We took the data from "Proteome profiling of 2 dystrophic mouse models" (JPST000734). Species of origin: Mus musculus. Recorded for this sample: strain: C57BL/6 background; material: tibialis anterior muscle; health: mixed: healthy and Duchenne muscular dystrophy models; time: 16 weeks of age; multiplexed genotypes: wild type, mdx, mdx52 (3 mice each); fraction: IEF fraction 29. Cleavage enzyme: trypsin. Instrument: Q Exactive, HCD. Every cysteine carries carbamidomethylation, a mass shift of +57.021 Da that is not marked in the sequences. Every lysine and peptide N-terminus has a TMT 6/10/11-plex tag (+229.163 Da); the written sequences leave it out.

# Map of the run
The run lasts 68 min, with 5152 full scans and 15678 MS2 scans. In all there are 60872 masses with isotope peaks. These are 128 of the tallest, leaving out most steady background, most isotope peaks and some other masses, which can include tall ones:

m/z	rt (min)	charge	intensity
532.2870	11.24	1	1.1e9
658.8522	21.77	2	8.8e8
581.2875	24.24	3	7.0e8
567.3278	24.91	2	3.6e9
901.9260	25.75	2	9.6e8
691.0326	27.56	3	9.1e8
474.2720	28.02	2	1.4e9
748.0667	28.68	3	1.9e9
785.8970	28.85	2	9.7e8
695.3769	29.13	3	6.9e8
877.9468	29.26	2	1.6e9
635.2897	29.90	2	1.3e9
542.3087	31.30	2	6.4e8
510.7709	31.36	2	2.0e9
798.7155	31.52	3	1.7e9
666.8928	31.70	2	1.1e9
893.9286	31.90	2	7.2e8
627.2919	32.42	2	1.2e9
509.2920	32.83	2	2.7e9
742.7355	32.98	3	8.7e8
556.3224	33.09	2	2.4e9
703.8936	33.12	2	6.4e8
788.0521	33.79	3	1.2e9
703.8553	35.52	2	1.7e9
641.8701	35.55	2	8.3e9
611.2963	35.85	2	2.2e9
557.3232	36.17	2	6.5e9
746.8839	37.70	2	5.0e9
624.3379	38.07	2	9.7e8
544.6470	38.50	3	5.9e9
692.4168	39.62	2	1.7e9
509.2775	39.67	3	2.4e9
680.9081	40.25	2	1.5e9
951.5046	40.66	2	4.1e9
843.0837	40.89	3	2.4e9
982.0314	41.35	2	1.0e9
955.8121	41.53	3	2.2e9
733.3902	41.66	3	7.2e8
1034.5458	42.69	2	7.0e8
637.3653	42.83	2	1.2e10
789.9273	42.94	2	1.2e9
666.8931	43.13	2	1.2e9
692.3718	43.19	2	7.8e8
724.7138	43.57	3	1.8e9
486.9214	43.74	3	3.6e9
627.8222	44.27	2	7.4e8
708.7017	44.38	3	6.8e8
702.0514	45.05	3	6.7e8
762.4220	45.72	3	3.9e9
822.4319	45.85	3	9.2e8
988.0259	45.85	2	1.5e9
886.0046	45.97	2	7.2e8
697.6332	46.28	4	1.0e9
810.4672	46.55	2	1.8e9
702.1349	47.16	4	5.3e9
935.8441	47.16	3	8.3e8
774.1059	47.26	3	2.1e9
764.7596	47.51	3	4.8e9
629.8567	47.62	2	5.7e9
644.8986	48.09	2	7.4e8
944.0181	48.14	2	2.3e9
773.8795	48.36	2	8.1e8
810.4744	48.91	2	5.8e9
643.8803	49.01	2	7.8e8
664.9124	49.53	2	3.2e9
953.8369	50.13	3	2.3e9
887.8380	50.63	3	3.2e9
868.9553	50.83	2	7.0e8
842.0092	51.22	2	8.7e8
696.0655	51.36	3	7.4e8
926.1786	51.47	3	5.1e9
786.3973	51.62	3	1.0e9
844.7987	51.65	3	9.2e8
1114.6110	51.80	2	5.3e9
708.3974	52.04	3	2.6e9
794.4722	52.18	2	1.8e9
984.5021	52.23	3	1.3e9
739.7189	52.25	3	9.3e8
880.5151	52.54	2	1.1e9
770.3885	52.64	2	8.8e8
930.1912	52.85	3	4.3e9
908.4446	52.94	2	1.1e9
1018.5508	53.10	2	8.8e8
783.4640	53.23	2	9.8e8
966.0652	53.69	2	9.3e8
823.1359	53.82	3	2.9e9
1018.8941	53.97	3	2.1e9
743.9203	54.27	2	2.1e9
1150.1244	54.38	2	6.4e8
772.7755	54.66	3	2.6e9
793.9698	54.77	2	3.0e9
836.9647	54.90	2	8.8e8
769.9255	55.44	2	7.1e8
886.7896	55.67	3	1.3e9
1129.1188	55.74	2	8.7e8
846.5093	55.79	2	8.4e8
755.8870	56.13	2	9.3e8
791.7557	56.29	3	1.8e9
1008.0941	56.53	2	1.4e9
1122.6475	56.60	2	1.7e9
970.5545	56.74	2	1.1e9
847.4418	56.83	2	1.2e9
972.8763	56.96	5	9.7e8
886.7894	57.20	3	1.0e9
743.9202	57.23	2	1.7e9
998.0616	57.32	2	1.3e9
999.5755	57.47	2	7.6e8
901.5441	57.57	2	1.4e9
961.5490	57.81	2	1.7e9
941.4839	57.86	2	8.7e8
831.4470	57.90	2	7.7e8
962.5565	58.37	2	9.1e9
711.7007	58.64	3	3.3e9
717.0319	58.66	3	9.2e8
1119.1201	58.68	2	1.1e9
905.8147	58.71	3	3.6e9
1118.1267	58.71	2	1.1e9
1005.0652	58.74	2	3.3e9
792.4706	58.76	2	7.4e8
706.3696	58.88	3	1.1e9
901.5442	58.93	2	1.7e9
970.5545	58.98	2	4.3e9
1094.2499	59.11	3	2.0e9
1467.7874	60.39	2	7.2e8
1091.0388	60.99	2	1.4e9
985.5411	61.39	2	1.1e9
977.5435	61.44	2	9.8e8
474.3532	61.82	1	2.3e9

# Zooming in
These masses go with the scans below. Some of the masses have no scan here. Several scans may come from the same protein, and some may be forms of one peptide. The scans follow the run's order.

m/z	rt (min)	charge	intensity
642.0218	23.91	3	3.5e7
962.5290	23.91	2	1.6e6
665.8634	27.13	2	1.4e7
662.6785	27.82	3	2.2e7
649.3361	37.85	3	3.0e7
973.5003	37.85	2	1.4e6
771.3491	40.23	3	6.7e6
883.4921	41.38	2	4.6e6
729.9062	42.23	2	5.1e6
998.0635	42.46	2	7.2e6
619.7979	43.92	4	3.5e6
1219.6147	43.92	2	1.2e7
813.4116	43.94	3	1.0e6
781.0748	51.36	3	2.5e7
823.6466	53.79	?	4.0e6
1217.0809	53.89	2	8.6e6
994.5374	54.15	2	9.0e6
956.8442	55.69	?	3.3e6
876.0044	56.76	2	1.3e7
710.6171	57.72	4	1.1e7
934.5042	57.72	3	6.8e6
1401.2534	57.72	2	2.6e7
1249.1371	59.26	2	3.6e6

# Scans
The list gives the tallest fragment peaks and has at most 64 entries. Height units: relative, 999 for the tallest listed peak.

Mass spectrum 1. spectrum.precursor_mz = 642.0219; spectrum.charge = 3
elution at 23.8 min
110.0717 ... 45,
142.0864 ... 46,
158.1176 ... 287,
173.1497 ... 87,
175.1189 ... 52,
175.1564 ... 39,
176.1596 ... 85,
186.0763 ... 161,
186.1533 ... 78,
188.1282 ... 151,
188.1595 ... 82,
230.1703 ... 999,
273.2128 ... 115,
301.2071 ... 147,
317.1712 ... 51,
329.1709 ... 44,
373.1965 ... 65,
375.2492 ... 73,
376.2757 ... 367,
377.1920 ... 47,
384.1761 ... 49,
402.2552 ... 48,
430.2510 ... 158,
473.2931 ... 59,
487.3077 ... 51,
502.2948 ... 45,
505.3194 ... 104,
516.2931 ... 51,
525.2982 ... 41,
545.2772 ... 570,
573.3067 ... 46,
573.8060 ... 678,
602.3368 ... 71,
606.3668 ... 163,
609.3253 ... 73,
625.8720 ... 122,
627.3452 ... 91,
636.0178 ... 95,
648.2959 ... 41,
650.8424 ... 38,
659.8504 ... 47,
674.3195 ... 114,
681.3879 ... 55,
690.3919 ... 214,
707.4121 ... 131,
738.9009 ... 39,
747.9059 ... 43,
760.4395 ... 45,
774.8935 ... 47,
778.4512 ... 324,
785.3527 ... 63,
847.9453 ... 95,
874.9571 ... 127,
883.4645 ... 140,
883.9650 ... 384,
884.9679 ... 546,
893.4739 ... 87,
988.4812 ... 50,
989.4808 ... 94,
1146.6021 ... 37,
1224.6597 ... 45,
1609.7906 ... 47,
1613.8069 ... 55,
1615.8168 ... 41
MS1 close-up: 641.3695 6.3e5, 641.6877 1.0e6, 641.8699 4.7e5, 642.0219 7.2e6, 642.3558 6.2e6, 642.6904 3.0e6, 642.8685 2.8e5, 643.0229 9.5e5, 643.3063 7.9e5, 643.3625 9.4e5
Best hit: AEN(deam)EKDATTEK
ID confidence: high
Lower-ranked matches: none
Matched peaks:
376.28  y1
505.32  y2
606.37  y3
707.41  y4
778.45  y5
893.47  y6
625.87  y7^2
690.39  y8^2
747.91  y9^2
301.21  b1
430.25  b2
545.28  b3
674.32  b4
516.29  b5^2
1146.60  b6
573.81  b6^2
609.33  b7^2
659.85  b8^2
774.89  b10^2
487.31  y2-H2O
760.44  y5-H2O
681.39  y8-H2O^2
738.90  y9-H2O^2
650.84  b8-H2O^2
273.21  a1
402.26  a2
636.02  precursor-H2O^3
473.29  KD internal
602.34  N(deam)EK internal
230.17  cleaved tag

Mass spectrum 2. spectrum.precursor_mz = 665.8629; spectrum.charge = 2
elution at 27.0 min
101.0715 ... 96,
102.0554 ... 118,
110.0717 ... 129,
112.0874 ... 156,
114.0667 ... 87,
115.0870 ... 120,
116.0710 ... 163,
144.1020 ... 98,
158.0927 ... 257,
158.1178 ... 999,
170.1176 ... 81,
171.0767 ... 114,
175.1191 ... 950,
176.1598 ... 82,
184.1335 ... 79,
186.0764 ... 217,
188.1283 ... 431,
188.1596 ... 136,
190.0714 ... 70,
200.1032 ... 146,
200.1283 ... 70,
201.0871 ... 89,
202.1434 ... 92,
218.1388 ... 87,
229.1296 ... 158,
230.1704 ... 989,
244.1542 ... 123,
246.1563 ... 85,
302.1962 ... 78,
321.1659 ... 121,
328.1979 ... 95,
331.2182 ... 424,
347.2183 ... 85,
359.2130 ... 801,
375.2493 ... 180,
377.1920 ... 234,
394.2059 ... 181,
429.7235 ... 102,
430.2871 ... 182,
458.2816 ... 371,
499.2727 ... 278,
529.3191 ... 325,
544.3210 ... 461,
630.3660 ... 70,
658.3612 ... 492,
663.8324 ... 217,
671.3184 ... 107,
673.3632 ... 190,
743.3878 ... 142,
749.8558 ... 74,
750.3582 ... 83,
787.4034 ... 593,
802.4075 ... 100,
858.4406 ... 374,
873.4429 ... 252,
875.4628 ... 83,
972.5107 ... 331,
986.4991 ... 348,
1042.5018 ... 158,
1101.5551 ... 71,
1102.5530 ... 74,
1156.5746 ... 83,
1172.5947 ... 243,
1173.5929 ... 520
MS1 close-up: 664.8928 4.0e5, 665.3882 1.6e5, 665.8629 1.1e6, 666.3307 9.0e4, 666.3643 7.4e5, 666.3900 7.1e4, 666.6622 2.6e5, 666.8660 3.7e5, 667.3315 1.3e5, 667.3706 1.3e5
Best hit: EVAEEAQVAR
ID confidence: high
Lower-ranked matches: none
Matched peaks:
175.12  y1
246.16  y2
544.32  y5
673.36  y6
802.41  y7
873.44  y8
972.51  y9
359.21  b1
458.28  b2
529.32  b3
658.36  b4
787.40  b5
858.44  b6
986.50  b7
158.09  y1-NH3
229.13  y2-NH3
328.20  y3-NH3
331.22  a1
430.29  a2
630.37  a4
200.10  AQ internal
201.09  AE internal
101.07  imm. Q
102.06  imm. E
112.09  imm. R-NH3
230.17  cleaved tag

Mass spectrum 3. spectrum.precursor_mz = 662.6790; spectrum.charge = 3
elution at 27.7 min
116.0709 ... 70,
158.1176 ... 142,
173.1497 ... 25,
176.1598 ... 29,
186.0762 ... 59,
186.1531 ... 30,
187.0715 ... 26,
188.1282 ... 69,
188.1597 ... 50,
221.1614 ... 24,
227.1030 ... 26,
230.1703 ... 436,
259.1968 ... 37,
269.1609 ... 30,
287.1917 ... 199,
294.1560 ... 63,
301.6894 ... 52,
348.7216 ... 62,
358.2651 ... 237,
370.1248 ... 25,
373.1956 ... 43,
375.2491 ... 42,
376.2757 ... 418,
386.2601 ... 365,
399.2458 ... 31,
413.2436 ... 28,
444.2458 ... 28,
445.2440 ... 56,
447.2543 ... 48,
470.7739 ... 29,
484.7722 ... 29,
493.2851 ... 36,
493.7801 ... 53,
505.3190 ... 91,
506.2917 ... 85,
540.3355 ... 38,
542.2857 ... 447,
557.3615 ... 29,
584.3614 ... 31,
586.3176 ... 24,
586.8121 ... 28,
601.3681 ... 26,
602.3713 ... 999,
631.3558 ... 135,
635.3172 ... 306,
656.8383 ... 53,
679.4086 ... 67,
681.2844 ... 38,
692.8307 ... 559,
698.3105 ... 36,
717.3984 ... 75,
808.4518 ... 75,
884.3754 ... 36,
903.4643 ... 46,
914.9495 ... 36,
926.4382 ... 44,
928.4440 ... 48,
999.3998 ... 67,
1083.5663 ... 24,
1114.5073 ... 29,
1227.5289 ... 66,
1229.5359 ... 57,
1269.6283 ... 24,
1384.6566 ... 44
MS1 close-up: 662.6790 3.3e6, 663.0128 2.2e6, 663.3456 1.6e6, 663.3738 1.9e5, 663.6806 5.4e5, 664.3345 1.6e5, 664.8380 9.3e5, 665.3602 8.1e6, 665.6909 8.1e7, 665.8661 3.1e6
Best hit: GVPGREE(me)DADDPEK
ID confidence: fairly high
Lower-ranked matches: none
Matched peaks:
376.28  y1
505.32  y2
602.37  y3
301.69  y3^2
717.40  y4
903.46  y6
287.19  b1
386.26  b2
540.34  b4
348.72  b5^2
413.24  b6^2
484.77  b7^2
1083.57  b8
542.29  b8^2
1269.63  b10
635.32  b10^2
1384.66  b11
692.83  b11^2
584.36  y3-H2O
679.41  b5-NH3
808.45  b6-NH3
259.20  a1
358.27  a2
187.07  DA internal
227.10  PE internal
698.31  PGREE(me)D internal
230.17  cleaved tag

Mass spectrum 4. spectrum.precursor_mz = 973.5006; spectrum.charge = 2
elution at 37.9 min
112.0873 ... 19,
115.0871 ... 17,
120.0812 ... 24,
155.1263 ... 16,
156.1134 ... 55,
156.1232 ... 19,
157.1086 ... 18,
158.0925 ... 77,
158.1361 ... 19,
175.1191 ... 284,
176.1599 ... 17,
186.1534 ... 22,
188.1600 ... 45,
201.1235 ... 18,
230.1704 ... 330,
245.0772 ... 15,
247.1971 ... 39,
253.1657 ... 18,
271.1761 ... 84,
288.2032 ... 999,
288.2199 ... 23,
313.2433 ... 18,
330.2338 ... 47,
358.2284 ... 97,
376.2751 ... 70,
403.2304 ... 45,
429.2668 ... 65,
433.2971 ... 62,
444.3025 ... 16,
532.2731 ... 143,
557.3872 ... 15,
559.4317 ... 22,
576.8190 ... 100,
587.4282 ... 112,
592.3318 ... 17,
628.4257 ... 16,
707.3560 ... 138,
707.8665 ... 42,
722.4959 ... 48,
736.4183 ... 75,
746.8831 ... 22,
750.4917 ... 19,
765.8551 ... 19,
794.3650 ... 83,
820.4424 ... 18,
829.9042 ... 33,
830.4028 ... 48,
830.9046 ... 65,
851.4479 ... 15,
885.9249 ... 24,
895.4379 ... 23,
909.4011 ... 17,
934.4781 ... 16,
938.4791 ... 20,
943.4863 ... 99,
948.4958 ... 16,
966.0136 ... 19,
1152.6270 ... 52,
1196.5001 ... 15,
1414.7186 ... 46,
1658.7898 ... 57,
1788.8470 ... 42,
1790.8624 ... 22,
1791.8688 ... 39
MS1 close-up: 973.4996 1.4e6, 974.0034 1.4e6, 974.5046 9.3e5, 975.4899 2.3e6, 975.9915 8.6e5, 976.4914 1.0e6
Best hit: KYTGEDFDEDLR
ID confidence: high
Lower-ranked matches: none
Matched peaks:
175.12  y1
288.20  y2
403.23  y3
532.27  y4
794.37  y6
909.40  y7
1196.50  y10
587.43  b1
750.49  b2
1152.63  b6
576.82  b6^2
1414.72  b8
707.87  b8^2
1658.79  b10
829.90  b10^2
157.11  y1-H2O
158.09  y1-NH3
271.18  y2-NH3
559.43  a1
722.50  a2
245.08  ED internal
112.09  imm. R-NH3
120.08  imm. F
230.17  cleaved tag
830.40  b10^2 isotope
830.90  b10^2 2nd isotope

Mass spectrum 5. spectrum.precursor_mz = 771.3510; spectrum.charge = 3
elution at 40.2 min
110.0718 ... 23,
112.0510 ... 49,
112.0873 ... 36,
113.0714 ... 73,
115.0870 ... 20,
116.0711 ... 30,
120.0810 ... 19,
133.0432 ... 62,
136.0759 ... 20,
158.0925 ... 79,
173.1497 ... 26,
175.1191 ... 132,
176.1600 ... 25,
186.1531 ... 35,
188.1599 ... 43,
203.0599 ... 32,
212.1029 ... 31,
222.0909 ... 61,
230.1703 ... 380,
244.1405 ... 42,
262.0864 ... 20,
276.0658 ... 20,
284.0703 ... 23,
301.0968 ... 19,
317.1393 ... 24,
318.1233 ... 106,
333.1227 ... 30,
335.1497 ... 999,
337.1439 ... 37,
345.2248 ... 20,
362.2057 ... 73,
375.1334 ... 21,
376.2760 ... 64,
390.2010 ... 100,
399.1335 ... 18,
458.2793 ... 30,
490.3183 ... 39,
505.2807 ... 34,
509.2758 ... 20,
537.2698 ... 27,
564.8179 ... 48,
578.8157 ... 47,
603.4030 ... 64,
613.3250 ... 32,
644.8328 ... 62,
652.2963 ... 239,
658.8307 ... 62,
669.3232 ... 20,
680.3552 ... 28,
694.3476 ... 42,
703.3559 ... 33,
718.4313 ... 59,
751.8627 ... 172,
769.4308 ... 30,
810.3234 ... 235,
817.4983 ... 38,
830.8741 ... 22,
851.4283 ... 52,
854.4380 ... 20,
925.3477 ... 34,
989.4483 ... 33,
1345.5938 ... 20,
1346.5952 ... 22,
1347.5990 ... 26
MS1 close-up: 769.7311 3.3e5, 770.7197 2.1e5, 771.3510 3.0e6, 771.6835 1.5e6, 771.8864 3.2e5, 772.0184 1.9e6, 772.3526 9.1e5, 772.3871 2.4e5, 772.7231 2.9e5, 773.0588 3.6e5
Best hit: CFDKFCAN(deam)TCVDCR
ID confidence: high
Lower-ranked matches: none
Matched peaks:
175.12  y1
335.15  y2
810.32  y6
925.35  y7
830.87  y11^2
390.20  b1
537.27  b2
652.30  b3
505.28  b4^2
578.82  b5^2
658.83  b6^2
694.35  b7^2
751.86  b8^2
989.45  b12^2
158.09  y1-NH3
317.14  y2-H2O
318.12  y2-NH3
362.21  a1
509.28  a2
262.09  TC internal
276.07  DC internal
375.13  CVD internal
112.09  imm. R-NH3
120.08  imm. F
133.04  imm. C(cam)
230.17  cleaved tag

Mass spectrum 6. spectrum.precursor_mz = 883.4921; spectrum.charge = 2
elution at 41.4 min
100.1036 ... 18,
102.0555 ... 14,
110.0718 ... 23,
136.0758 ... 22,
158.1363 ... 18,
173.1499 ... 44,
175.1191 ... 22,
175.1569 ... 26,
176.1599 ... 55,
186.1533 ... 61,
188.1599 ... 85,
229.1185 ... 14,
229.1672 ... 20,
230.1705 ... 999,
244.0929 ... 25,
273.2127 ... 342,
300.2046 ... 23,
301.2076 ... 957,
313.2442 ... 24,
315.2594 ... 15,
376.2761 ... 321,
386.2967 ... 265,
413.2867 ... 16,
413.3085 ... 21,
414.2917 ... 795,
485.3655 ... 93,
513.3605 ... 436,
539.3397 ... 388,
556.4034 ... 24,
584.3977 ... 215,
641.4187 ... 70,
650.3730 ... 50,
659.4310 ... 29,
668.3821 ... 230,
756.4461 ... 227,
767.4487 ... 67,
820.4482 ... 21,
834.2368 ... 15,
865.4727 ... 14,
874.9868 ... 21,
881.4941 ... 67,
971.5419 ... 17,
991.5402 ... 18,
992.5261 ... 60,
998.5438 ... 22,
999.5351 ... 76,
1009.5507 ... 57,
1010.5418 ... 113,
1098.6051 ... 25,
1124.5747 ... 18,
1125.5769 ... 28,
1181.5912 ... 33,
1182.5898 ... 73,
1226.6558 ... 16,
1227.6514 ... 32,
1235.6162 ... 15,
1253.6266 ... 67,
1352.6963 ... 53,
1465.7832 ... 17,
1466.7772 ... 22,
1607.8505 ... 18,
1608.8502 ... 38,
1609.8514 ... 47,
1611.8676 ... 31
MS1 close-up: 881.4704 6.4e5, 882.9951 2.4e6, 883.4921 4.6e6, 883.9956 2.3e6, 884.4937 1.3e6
Best hit: AIVAGDQ(deam)NVEYK
ID confidence: fairly high
Lower-ranked matches: none
Matched peaks:
376.28  y1
539.34  y2
668.38  y3
767.45  y4
881.49  y5
1010.54  y6
1125.58  y7
1182.59  y8
1253.63  y9
1352.70  y10
1465.78  y11
301.21  b1
414.29  b2
513.36  b3
584.40  b4
641.42  b5
756.45  b6
999.54  b8
1098.61  b9
1227.65  b10
650.37  y3-H2O
992.53  y6-H2O
1235.62  y9-H2O
273.21  a1
386.30  a2
485.37  a3
556.40  a4
971.54  a8
874.99  precursor-NH3^2
229.12  VE internal
244.09  Q(deam)N internal
102.06  imm. E
136.08  imm. Y
230.17  cleaved tag
1466.78  y11 isotope

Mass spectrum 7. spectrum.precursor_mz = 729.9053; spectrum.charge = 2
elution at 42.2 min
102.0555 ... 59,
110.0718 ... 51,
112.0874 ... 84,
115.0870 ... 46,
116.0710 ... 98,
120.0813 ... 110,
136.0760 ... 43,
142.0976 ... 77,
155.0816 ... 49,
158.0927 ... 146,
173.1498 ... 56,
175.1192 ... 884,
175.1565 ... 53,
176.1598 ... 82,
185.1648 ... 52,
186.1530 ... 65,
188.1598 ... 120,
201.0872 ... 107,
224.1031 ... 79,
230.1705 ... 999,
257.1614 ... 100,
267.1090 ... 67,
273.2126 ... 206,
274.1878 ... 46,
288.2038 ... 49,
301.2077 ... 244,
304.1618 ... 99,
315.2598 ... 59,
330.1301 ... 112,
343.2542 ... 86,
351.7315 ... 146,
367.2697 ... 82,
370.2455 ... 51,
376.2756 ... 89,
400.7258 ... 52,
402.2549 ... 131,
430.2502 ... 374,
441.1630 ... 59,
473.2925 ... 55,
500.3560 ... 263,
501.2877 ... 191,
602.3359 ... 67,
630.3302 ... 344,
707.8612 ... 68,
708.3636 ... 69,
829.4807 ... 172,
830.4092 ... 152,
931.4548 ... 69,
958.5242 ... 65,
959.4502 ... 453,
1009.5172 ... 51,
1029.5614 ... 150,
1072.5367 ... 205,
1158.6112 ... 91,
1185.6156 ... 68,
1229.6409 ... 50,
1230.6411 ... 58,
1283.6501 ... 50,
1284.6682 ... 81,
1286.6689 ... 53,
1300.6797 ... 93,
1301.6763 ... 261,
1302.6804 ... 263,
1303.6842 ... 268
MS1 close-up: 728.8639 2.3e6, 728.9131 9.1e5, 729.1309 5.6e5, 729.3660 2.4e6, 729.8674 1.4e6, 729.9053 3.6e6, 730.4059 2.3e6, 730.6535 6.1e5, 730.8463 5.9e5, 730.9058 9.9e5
Best hit: AEAEE(me)GELLVR
ID confidence: fairly high
Lower-ranked matches: none
Matched peaks:
175.12  y1
274.19  y2
500.36  y4
829.48  y7
958.52  y8
1029.56  y9
1158.61  y10
301.21  b1
430.25  b2
501.29  b3
630.33  b4
830.41  b6
959.45  b7
1072.54  b8
1185.62  b9
158.09  y1-NH3
257.16  y2-NH3
370.25  y3-NH3
273.21  a1
402.25  a2
473.29  a3
602.34  a4
931.45  a7
201.09  EA internal
330.13  EAE internal
102.06  imm. E
112.09  imm. R-NH3
230.17  cleaved tag

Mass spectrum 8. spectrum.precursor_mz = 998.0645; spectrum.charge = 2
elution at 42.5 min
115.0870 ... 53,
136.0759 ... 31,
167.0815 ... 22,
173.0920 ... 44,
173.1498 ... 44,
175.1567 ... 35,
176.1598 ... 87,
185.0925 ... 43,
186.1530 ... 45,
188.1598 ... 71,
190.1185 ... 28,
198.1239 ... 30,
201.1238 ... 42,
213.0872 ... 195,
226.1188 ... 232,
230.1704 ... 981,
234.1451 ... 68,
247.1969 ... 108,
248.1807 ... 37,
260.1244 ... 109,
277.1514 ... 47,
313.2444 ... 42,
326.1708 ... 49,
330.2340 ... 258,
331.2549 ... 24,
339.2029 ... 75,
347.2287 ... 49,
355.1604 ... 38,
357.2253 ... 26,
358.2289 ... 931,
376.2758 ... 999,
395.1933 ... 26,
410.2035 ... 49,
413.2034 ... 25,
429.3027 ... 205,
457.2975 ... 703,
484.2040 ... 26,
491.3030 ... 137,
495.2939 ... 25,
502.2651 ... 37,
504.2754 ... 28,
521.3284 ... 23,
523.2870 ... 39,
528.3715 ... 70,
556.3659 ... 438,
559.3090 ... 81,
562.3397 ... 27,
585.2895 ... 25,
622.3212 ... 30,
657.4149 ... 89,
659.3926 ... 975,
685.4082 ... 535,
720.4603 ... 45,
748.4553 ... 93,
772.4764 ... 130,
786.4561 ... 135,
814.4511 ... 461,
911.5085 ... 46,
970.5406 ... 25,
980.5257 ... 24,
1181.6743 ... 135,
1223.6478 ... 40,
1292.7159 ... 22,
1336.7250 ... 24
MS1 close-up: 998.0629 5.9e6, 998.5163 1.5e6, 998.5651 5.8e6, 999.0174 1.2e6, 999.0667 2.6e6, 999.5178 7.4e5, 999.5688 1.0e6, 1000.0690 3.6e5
Best hit: QVVEEPSPQLPADK
ID confidence: high
Lower-ranked matches: none
Matched peaks:
376.28  y1
491.30  y2
562.34  y3
659.39  y4
772.48  y5
1181.67  y9
358.23  b1
457.30  b2
556.37  b3
685.41  b4
814.45  b5
911.51  b6
1223.65  b9
1336.73  b10
1292.72  y10-H2O
980.53  b7-H2O
330.23  a1
429.30  a2
528.37  a3
657.41  a4
786.46  a5
167.08  PS-H2O internal
185.09  PS internal
198.12  PQ-CO internal
226.12  PQ internal
339.20  PQL internal
410.20  PSPQ internal
523.29  PSPQL internal
622.32  PQLPAD internal
230.17  cleaved tag

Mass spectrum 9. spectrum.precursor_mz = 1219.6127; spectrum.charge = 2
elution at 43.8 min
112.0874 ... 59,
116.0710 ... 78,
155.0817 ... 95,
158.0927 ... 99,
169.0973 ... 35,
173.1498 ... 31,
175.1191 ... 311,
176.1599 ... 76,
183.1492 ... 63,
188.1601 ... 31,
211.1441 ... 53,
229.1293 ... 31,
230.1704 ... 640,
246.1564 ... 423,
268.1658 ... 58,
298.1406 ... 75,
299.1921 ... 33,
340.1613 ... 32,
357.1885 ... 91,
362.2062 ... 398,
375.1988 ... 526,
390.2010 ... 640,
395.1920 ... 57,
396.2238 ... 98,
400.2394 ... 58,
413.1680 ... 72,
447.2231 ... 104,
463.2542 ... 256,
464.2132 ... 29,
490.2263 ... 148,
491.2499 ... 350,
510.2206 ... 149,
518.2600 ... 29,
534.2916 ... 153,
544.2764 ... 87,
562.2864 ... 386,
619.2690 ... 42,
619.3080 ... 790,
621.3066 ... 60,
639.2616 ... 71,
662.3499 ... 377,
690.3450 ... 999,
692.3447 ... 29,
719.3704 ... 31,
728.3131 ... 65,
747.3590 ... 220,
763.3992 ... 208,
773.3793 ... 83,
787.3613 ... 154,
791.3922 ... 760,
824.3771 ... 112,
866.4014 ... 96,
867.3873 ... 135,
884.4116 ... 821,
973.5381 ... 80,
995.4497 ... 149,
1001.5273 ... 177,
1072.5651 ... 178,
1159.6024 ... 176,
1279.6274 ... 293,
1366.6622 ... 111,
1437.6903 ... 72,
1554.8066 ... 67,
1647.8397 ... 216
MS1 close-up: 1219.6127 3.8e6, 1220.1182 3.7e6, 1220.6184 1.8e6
Best hit: CTAGATPLASPGLQPPAEDEAR
ID confidence: high
Lower-ranked matches: none
Matched peaks:
175.12  y1
246.16  y2
375.20  y3
490.23  y4
619.27  y5
787.36  y7
884.41  y8
1279.63  y12
1366.66  y13
1437.69  y14
1647.84  y16
390.20  b1
491.25  b2
562.29  b3
619.31  b4
690.35  b5
791.39  b6
1001.53  b8
1072.57  b9
1159.60  b10
1554.81  b14
158.09  y1-NH3
229.13  y2-NH3
357.19  y3-H2O
866.40  y8-H2O
867.39  y8-NH3
995.45  y9-NH3
544.28  b3-H2O
773.38  b6-H2O
362.21  a1
463.25  a2
534.29  a3
662.35  a5
763.40  a6
973.54  a8
155.08  PG internal
169.10  PA internal
183.15  PL-CO internal
211.14  PL internal
268.17  PGL internal
298.14  PAE internal
395.19  PPAE internal
396.22  PGLQ internal
413.17  PAED internal
510.22  PPAED internal
639.26  PPAEDE internal
112.09  imm. R-NH3
230.17  cleaved tag

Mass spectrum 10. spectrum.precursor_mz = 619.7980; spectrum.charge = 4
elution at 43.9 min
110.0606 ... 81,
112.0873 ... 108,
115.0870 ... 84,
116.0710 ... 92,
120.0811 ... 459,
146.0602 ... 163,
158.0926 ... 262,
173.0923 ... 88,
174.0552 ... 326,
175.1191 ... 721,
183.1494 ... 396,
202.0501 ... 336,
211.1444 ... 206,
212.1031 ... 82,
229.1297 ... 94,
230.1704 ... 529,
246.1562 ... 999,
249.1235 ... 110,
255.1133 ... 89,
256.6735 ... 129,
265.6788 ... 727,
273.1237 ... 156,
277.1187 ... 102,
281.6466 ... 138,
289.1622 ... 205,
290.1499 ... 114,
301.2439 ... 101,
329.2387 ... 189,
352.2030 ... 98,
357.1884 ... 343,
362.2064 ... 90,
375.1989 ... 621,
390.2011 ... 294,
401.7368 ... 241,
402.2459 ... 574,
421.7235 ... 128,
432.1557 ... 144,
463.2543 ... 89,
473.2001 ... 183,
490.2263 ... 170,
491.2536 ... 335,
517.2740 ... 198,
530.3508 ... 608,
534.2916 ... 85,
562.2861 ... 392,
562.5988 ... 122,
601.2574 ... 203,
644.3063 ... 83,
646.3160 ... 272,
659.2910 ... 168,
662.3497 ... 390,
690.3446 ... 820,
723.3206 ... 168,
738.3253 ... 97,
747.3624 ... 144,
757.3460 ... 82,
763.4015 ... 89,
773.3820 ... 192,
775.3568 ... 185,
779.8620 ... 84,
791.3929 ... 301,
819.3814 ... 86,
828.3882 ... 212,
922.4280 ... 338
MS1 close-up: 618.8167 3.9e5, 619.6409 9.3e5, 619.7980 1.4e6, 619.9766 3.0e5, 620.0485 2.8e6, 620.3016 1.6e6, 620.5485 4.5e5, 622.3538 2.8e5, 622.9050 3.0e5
Against scan 9, this peptide measures about 37.95 Da heavier. The peaks in common include that scan's b2, b3, b5, b6, y1, y2, y3 and y4.
Best hit: CTAGATPLASPGLQPPAEDEAR + a calcium ion in place of two protons (+37.947 Da) (site open)
ID confidence: fairly high
Lower-ranked matches: none
Matched peaks:
175.12  y1
246.16  y2
375.20  y3
490.23  y4
659.29  y12^2
738.33  y14^2
390.20  b1
491.25  b2
562.29  b3
690.34  b5
791.39  b6
158.09  y1-NH3
229.13  y2-NH3
357.19  y3-H2O
473.20  y4-NH3
773.38  b6-H2O
362.21  a1
463.25  a2
534.29  a3
662.35  a5
763.40  a6
112.09  imm. R-NH3
230.17  cleaved tag

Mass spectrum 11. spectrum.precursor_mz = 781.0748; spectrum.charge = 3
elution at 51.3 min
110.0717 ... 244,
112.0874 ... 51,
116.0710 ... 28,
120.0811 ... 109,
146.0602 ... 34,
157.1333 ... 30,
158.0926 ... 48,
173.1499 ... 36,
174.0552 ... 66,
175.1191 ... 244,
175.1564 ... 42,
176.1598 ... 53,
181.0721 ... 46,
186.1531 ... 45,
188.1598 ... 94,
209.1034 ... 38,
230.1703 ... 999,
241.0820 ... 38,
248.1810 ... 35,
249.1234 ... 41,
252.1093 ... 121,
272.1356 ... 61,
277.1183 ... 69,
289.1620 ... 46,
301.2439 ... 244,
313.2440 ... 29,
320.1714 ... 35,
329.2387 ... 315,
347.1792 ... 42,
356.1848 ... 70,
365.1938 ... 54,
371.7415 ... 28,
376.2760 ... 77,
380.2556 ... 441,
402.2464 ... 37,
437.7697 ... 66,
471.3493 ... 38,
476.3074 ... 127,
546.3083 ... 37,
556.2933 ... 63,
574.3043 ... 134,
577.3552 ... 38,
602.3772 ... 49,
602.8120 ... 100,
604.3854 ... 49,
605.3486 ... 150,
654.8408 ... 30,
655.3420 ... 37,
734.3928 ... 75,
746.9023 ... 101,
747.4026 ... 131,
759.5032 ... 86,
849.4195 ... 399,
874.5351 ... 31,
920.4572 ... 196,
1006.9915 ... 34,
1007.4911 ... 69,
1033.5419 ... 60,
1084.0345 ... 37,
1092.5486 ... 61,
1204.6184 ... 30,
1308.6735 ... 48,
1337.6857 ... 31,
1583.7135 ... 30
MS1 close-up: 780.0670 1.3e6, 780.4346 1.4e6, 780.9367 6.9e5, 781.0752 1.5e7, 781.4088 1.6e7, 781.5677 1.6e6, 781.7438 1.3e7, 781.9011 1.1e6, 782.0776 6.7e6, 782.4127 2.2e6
Best hit: VFEEDALSW(diox)EDKLNR
ID confidence: fairly high
Lower-ranked matches: none
Matched peaks:
175.12  y1
289.16  y2
402.25  y3
759.50  y4
380.26  y4^2
874.54  y5
437.77  y5^2
1308.67  y8
654.84  y8^2
746.90  y10^2
1006.99  y14^2
329.24  b1
476.31  b2
605.35  b3
734.39  b4
849.42  b5
920.46  b6
1033.54  b7
158.09  y1-NH3
272.14  y2-NH3
371.74  y4-NH3^2
1204.62  y7-NH3
602.81  y7-NH3^2
301.24  a1
577.36  a3
249.12  FE-CO internal
277.12  FE internal
471.35  KL internal
112.09  imm. R-NH3
120.08  imm. F
230.17  cleaved tag
655.34  y8^2 isotope
747.40  y10^2 isotope
1007.49  y14^2 isotope

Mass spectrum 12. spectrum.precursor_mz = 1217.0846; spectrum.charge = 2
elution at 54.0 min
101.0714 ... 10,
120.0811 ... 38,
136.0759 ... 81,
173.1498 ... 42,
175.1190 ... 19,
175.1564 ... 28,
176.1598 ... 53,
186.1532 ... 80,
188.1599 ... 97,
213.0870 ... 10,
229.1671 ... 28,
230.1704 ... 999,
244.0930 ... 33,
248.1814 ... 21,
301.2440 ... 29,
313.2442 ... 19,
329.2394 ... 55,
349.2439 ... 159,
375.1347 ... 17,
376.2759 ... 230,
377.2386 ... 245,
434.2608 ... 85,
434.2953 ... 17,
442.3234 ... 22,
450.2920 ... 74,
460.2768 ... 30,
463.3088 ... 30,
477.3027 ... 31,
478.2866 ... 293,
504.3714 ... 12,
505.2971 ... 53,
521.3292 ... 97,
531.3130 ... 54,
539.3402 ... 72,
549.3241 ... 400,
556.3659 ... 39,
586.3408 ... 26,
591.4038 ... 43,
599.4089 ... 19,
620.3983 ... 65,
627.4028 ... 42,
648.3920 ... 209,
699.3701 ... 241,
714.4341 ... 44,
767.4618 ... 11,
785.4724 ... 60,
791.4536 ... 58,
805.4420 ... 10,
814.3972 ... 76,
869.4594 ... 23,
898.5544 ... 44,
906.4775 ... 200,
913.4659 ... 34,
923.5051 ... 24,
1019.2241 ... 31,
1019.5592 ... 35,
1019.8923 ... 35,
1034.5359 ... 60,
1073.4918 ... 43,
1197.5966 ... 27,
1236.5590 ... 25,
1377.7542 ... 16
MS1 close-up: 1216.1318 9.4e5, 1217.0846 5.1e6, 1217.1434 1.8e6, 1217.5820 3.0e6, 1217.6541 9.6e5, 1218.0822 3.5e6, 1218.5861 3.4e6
Best hit: FTAVE(me)DQYYCVDCYK
ID confidence: fairly high
Lower-ranked matches: none
Matched peaks:
376.28  y1
539.34  y2
699.37  y3
814.40  y4
913.47  y5
1073.49  y6
1236.56  y7
377.24  b1
478.29  b2
549.32  b3
648.39  b4
791.45  b5
906.48  b6
1034.54  b7
1197.60  b8
460.28  b2-H2O
531.31  b3-H2O
349.24  a1
450.29  a2
521.33  a3
620.40  a4
244.09  DQ internal
375.13  CVD internal
101.07  imm. Q
120.08  imm. F
136.08  imm. Y
230.17  cleaved tag

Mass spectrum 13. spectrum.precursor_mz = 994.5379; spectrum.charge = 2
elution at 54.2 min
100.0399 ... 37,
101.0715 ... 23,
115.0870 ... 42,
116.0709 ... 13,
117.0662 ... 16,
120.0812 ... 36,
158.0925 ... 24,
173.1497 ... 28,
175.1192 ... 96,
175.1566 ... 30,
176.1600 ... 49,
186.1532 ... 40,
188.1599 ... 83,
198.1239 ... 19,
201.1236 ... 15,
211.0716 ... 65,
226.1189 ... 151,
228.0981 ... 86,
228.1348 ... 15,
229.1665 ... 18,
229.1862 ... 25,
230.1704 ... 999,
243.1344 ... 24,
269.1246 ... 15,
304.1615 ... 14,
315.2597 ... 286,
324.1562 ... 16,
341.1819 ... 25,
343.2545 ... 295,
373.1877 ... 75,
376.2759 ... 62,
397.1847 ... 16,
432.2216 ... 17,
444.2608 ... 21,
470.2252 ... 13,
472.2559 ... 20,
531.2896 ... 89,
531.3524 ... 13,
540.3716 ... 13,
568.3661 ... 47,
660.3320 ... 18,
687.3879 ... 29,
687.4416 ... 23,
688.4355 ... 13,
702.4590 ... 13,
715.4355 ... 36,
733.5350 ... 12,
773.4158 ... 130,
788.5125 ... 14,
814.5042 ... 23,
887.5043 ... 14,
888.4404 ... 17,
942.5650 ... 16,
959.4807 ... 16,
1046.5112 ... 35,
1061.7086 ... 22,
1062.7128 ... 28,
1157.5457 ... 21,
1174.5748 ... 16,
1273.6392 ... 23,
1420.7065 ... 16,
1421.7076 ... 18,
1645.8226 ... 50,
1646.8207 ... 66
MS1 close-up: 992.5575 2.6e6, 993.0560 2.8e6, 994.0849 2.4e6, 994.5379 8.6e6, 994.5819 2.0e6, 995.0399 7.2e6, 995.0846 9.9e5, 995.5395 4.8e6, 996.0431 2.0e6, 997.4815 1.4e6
Best hit: LPQFVQSADLEVQER
ID confidence: high
Lower-ranked matches: none
Matched peaks:
175.12  y1
304.16  y2
432.22  y3
531.29  y4
660.33  y5
773.42  y6
888.44  y7
959.48  y8
1046.51  y9
1174.57  y10
1273.64  y11
1420.71  y12
1645.82  y14
343.25  b1
568.37  b3
715.44  b4
814.50  b5
942.57  b6
158.09  y1-NH3
1157.55  y10-NH3
315.26  a1
540.37  a3
687.44  a4
373.19  PQF internal
472.26  PQFV internal
101.07  imm. Q
120.08  imm. F
230.17  cleaved tag
1421.71  y12 isotope
1646.82  y14 isotope

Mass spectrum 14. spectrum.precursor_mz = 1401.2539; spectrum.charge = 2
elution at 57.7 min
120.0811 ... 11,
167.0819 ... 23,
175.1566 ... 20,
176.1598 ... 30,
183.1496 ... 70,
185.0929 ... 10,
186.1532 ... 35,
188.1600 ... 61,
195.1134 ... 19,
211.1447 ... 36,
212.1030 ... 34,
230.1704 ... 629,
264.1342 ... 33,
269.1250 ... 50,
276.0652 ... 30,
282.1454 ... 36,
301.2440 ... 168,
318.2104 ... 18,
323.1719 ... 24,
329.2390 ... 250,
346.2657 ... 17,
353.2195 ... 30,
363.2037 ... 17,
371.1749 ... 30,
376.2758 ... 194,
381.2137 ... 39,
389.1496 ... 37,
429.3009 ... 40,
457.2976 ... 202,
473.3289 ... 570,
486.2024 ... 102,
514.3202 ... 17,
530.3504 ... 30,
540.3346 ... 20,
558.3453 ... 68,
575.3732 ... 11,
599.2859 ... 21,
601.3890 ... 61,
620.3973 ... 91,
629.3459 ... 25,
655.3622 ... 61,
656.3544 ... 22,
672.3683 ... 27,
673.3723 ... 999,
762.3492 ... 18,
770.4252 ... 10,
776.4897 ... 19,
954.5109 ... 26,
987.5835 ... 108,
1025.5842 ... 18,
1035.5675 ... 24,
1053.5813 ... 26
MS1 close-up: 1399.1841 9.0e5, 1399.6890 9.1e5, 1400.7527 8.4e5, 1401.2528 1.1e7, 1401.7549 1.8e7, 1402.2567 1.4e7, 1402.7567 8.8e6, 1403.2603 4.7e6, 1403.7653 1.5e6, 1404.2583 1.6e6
Best hit: VQTDPPSVPICDLYPNGVFPK
ID confidence: high
Lower-ranked matches: none
Matched peaks:
376.28  y1
473.33  y2
620.40  y3
776.49  y5
987.58  y7
329.24  b1
457.30  b2
558.35  b3
673.37  b4
770.43  b5
954.51  b7
1053.58  b8
540.33  b3-H2O
655.36  b4-H2O
1035.57  b8-H2O
301.24  a1
429.30  a2
530.35  a3
1025.58  a8
167.08  PS-H2O internal
183.15  PI-CO internal
185.09  PS internal
195.11  PP internal
211.14  PI internal
212.10  PN internal
264.13  PPS-H2O internal
269.13  PNG internal
276.07  CD internal
282.15  PPS internal
371.17  PIC internal
381.21  PPSV internal
389.15  ICD internal
486.20  PICD internal
599.29  PICDL internal
762.35  PICDLY internal
120.08  imm. F
230.17  cleaved tag

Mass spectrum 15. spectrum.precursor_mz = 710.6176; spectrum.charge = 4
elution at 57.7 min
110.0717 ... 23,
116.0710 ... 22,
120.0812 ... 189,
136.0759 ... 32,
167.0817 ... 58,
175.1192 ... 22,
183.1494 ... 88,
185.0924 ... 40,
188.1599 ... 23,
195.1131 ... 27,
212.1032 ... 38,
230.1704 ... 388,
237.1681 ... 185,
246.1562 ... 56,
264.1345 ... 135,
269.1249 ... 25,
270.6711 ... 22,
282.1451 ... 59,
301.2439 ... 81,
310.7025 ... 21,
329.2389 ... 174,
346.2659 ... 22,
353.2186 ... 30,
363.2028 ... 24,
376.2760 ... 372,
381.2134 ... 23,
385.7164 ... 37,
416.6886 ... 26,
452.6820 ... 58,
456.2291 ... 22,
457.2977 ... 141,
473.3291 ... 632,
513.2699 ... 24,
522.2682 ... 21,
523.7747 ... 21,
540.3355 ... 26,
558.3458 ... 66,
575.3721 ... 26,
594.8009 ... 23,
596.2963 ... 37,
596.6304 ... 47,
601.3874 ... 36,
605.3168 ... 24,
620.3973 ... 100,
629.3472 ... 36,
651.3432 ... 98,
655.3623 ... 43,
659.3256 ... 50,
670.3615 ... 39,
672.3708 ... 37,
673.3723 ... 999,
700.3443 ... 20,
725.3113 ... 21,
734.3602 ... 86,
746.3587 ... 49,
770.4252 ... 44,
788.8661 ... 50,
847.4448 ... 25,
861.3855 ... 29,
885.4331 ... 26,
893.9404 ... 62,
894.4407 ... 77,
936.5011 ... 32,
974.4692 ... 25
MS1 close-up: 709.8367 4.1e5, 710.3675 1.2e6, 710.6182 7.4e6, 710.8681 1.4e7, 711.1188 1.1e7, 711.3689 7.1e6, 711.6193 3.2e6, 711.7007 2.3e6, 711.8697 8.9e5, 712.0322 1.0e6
Best hit: no reliable match

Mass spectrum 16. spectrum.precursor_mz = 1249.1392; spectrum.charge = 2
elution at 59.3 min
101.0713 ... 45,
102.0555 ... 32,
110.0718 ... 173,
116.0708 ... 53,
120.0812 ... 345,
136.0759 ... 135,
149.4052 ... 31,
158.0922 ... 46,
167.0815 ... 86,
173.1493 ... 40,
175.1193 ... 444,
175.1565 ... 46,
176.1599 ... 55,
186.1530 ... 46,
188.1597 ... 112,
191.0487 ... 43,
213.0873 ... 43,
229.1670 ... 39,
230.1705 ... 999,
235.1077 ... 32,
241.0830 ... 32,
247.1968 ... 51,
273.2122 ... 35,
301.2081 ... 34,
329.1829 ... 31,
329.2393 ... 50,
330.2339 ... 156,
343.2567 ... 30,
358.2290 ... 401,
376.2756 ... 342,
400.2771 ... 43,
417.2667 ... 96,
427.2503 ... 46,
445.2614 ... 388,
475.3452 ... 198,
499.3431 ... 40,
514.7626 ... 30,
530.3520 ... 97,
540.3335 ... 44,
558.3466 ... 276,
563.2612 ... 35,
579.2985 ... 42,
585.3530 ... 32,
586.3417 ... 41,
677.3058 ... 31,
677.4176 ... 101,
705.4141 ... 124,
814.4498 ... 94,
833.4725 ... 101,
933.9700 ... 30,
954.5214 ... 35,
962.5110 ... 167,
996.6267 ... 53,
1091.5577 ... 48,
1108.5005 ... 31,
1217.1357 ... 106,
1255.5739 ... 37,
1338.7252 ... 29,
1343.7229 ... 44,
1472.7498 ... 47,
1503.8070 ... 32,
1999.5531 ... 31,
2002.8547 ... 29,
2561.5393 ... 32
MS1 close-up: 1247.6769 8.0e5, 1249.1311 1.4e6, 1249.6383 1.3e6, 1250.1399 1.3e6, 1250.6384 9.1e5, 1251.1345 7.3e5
Best hit: QSLFQEEGM(ox)LSLVLNCIDR
ID confidence: high
Lower-ranked matches: none
Matched peaks:
175.12  y1
563.26  y4
677.31  y5
358.23  b1
445.26  b2
558.35  b3
705.41  b4
833.47  b5
962.51  b6
1091.56  b7
158.09  y1-NH3
427.25  b2-H2O
540.33  b3-H2O
330.23  a1
417.27  a2
530.35  a3
677.42  a4
1217.14  precursor-CH4SO^2
101.07  imm. Q
102.06  imm. E
120.08  imm. F
230.17  cleaved tag

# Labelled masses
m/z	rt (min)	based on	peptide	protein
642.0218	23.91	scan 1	AEN(deam)EKDATTEK	Ryr1
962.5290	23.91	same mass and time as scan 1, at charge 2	AEN(deam)EKDATTEK	Ryr1
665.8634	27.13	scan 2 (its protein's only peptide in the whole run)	EVAEEAQVAR	Prx (rests on one peptide)
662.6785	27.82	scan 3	GVPGREE(me)DADDPEK	Ryr1
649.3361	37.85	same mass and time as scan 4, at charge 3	KYTGEDFDEDLR	Dync1h1
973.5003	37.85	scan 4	KYTGEDFDEDLR	Dync1h1
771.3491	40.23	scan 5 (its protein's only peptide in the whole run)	CFDKFCAN(deam)TCVDCR	Fhl1 (rests on one peptide)
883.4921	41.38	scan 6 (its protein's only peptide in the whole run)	AIVAGDQ(deam)NVEYK	Fhl1 (rests on one peptide)
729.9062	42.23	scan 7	AEAEE(me)GELLVR	Ryr1
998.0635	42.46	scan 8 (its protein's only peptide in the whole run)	QVVEEPSPQLPADK	Map2k6 (rests on one peptide)
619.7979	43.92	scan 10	CTAGATPLASPGLQPPAEDEAR plus a calcium ion in place of two protons (+37.947 Da), site not determined	Ryr1
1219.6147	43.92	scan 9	CTAGATPLASPGLQPPAEDEAR	Ryr1
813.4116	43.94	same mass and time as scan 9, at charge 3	CTAGATPLASPGLQPPAEDEAR	Ryr1
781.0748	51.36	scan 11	VFEEDALSW(diox)EDKLNR	Dync1h1
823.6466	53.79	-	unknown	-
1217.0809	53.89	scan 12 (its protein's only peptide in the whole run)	FTAVE(me)DQYYCVDCYK	Fhl1 (rests on one peptide)
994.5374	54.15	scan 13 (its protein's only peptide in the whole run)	LPQFVQSADLEVQER	Ap3d1 (rests on one peptide)
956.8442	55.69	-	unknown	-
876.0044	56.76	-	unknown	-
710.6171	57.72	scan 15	unknown	-
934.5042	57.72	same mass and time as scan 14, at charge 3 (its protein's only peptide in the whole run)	VQTDPPSVPICDLYPNGVFPK	Metap2 (rests on one peptide)
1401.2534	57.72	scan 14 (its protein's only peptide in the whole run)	VQTDPPSVPICDLYPNGVFPK	Metap2 (rests on one peptide)
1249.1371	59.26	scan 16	QSLFQEEGM(ox)LSLVLNCIDR	Ryr1

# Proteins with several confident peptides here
- Scans 1, 3, 7, 9, 10 and 16: 5 peptides of Ryanodine receptor 1 (Ryr1, E9PZQ0). These scans cover residues 476-494, 1304-1325, 1374-1384, 3386-3396 and 3579-3592 of its 5035 residues.
- Scans 4 and 11: 2 peptides of Cytoplasmic dynein 1 heavy chain 1 (Dync1h1, Q9JHU4). These scans cover residues 1513-1527 and 2964-2975 of its 4644 residues.
- Scans 5, 6 and 12: 3 peptides of Four and a half LIM domains protein 1 (Fhl1, P97447). These scans cover residues 31-44, 107-118 and 200-214 of its 280 residues.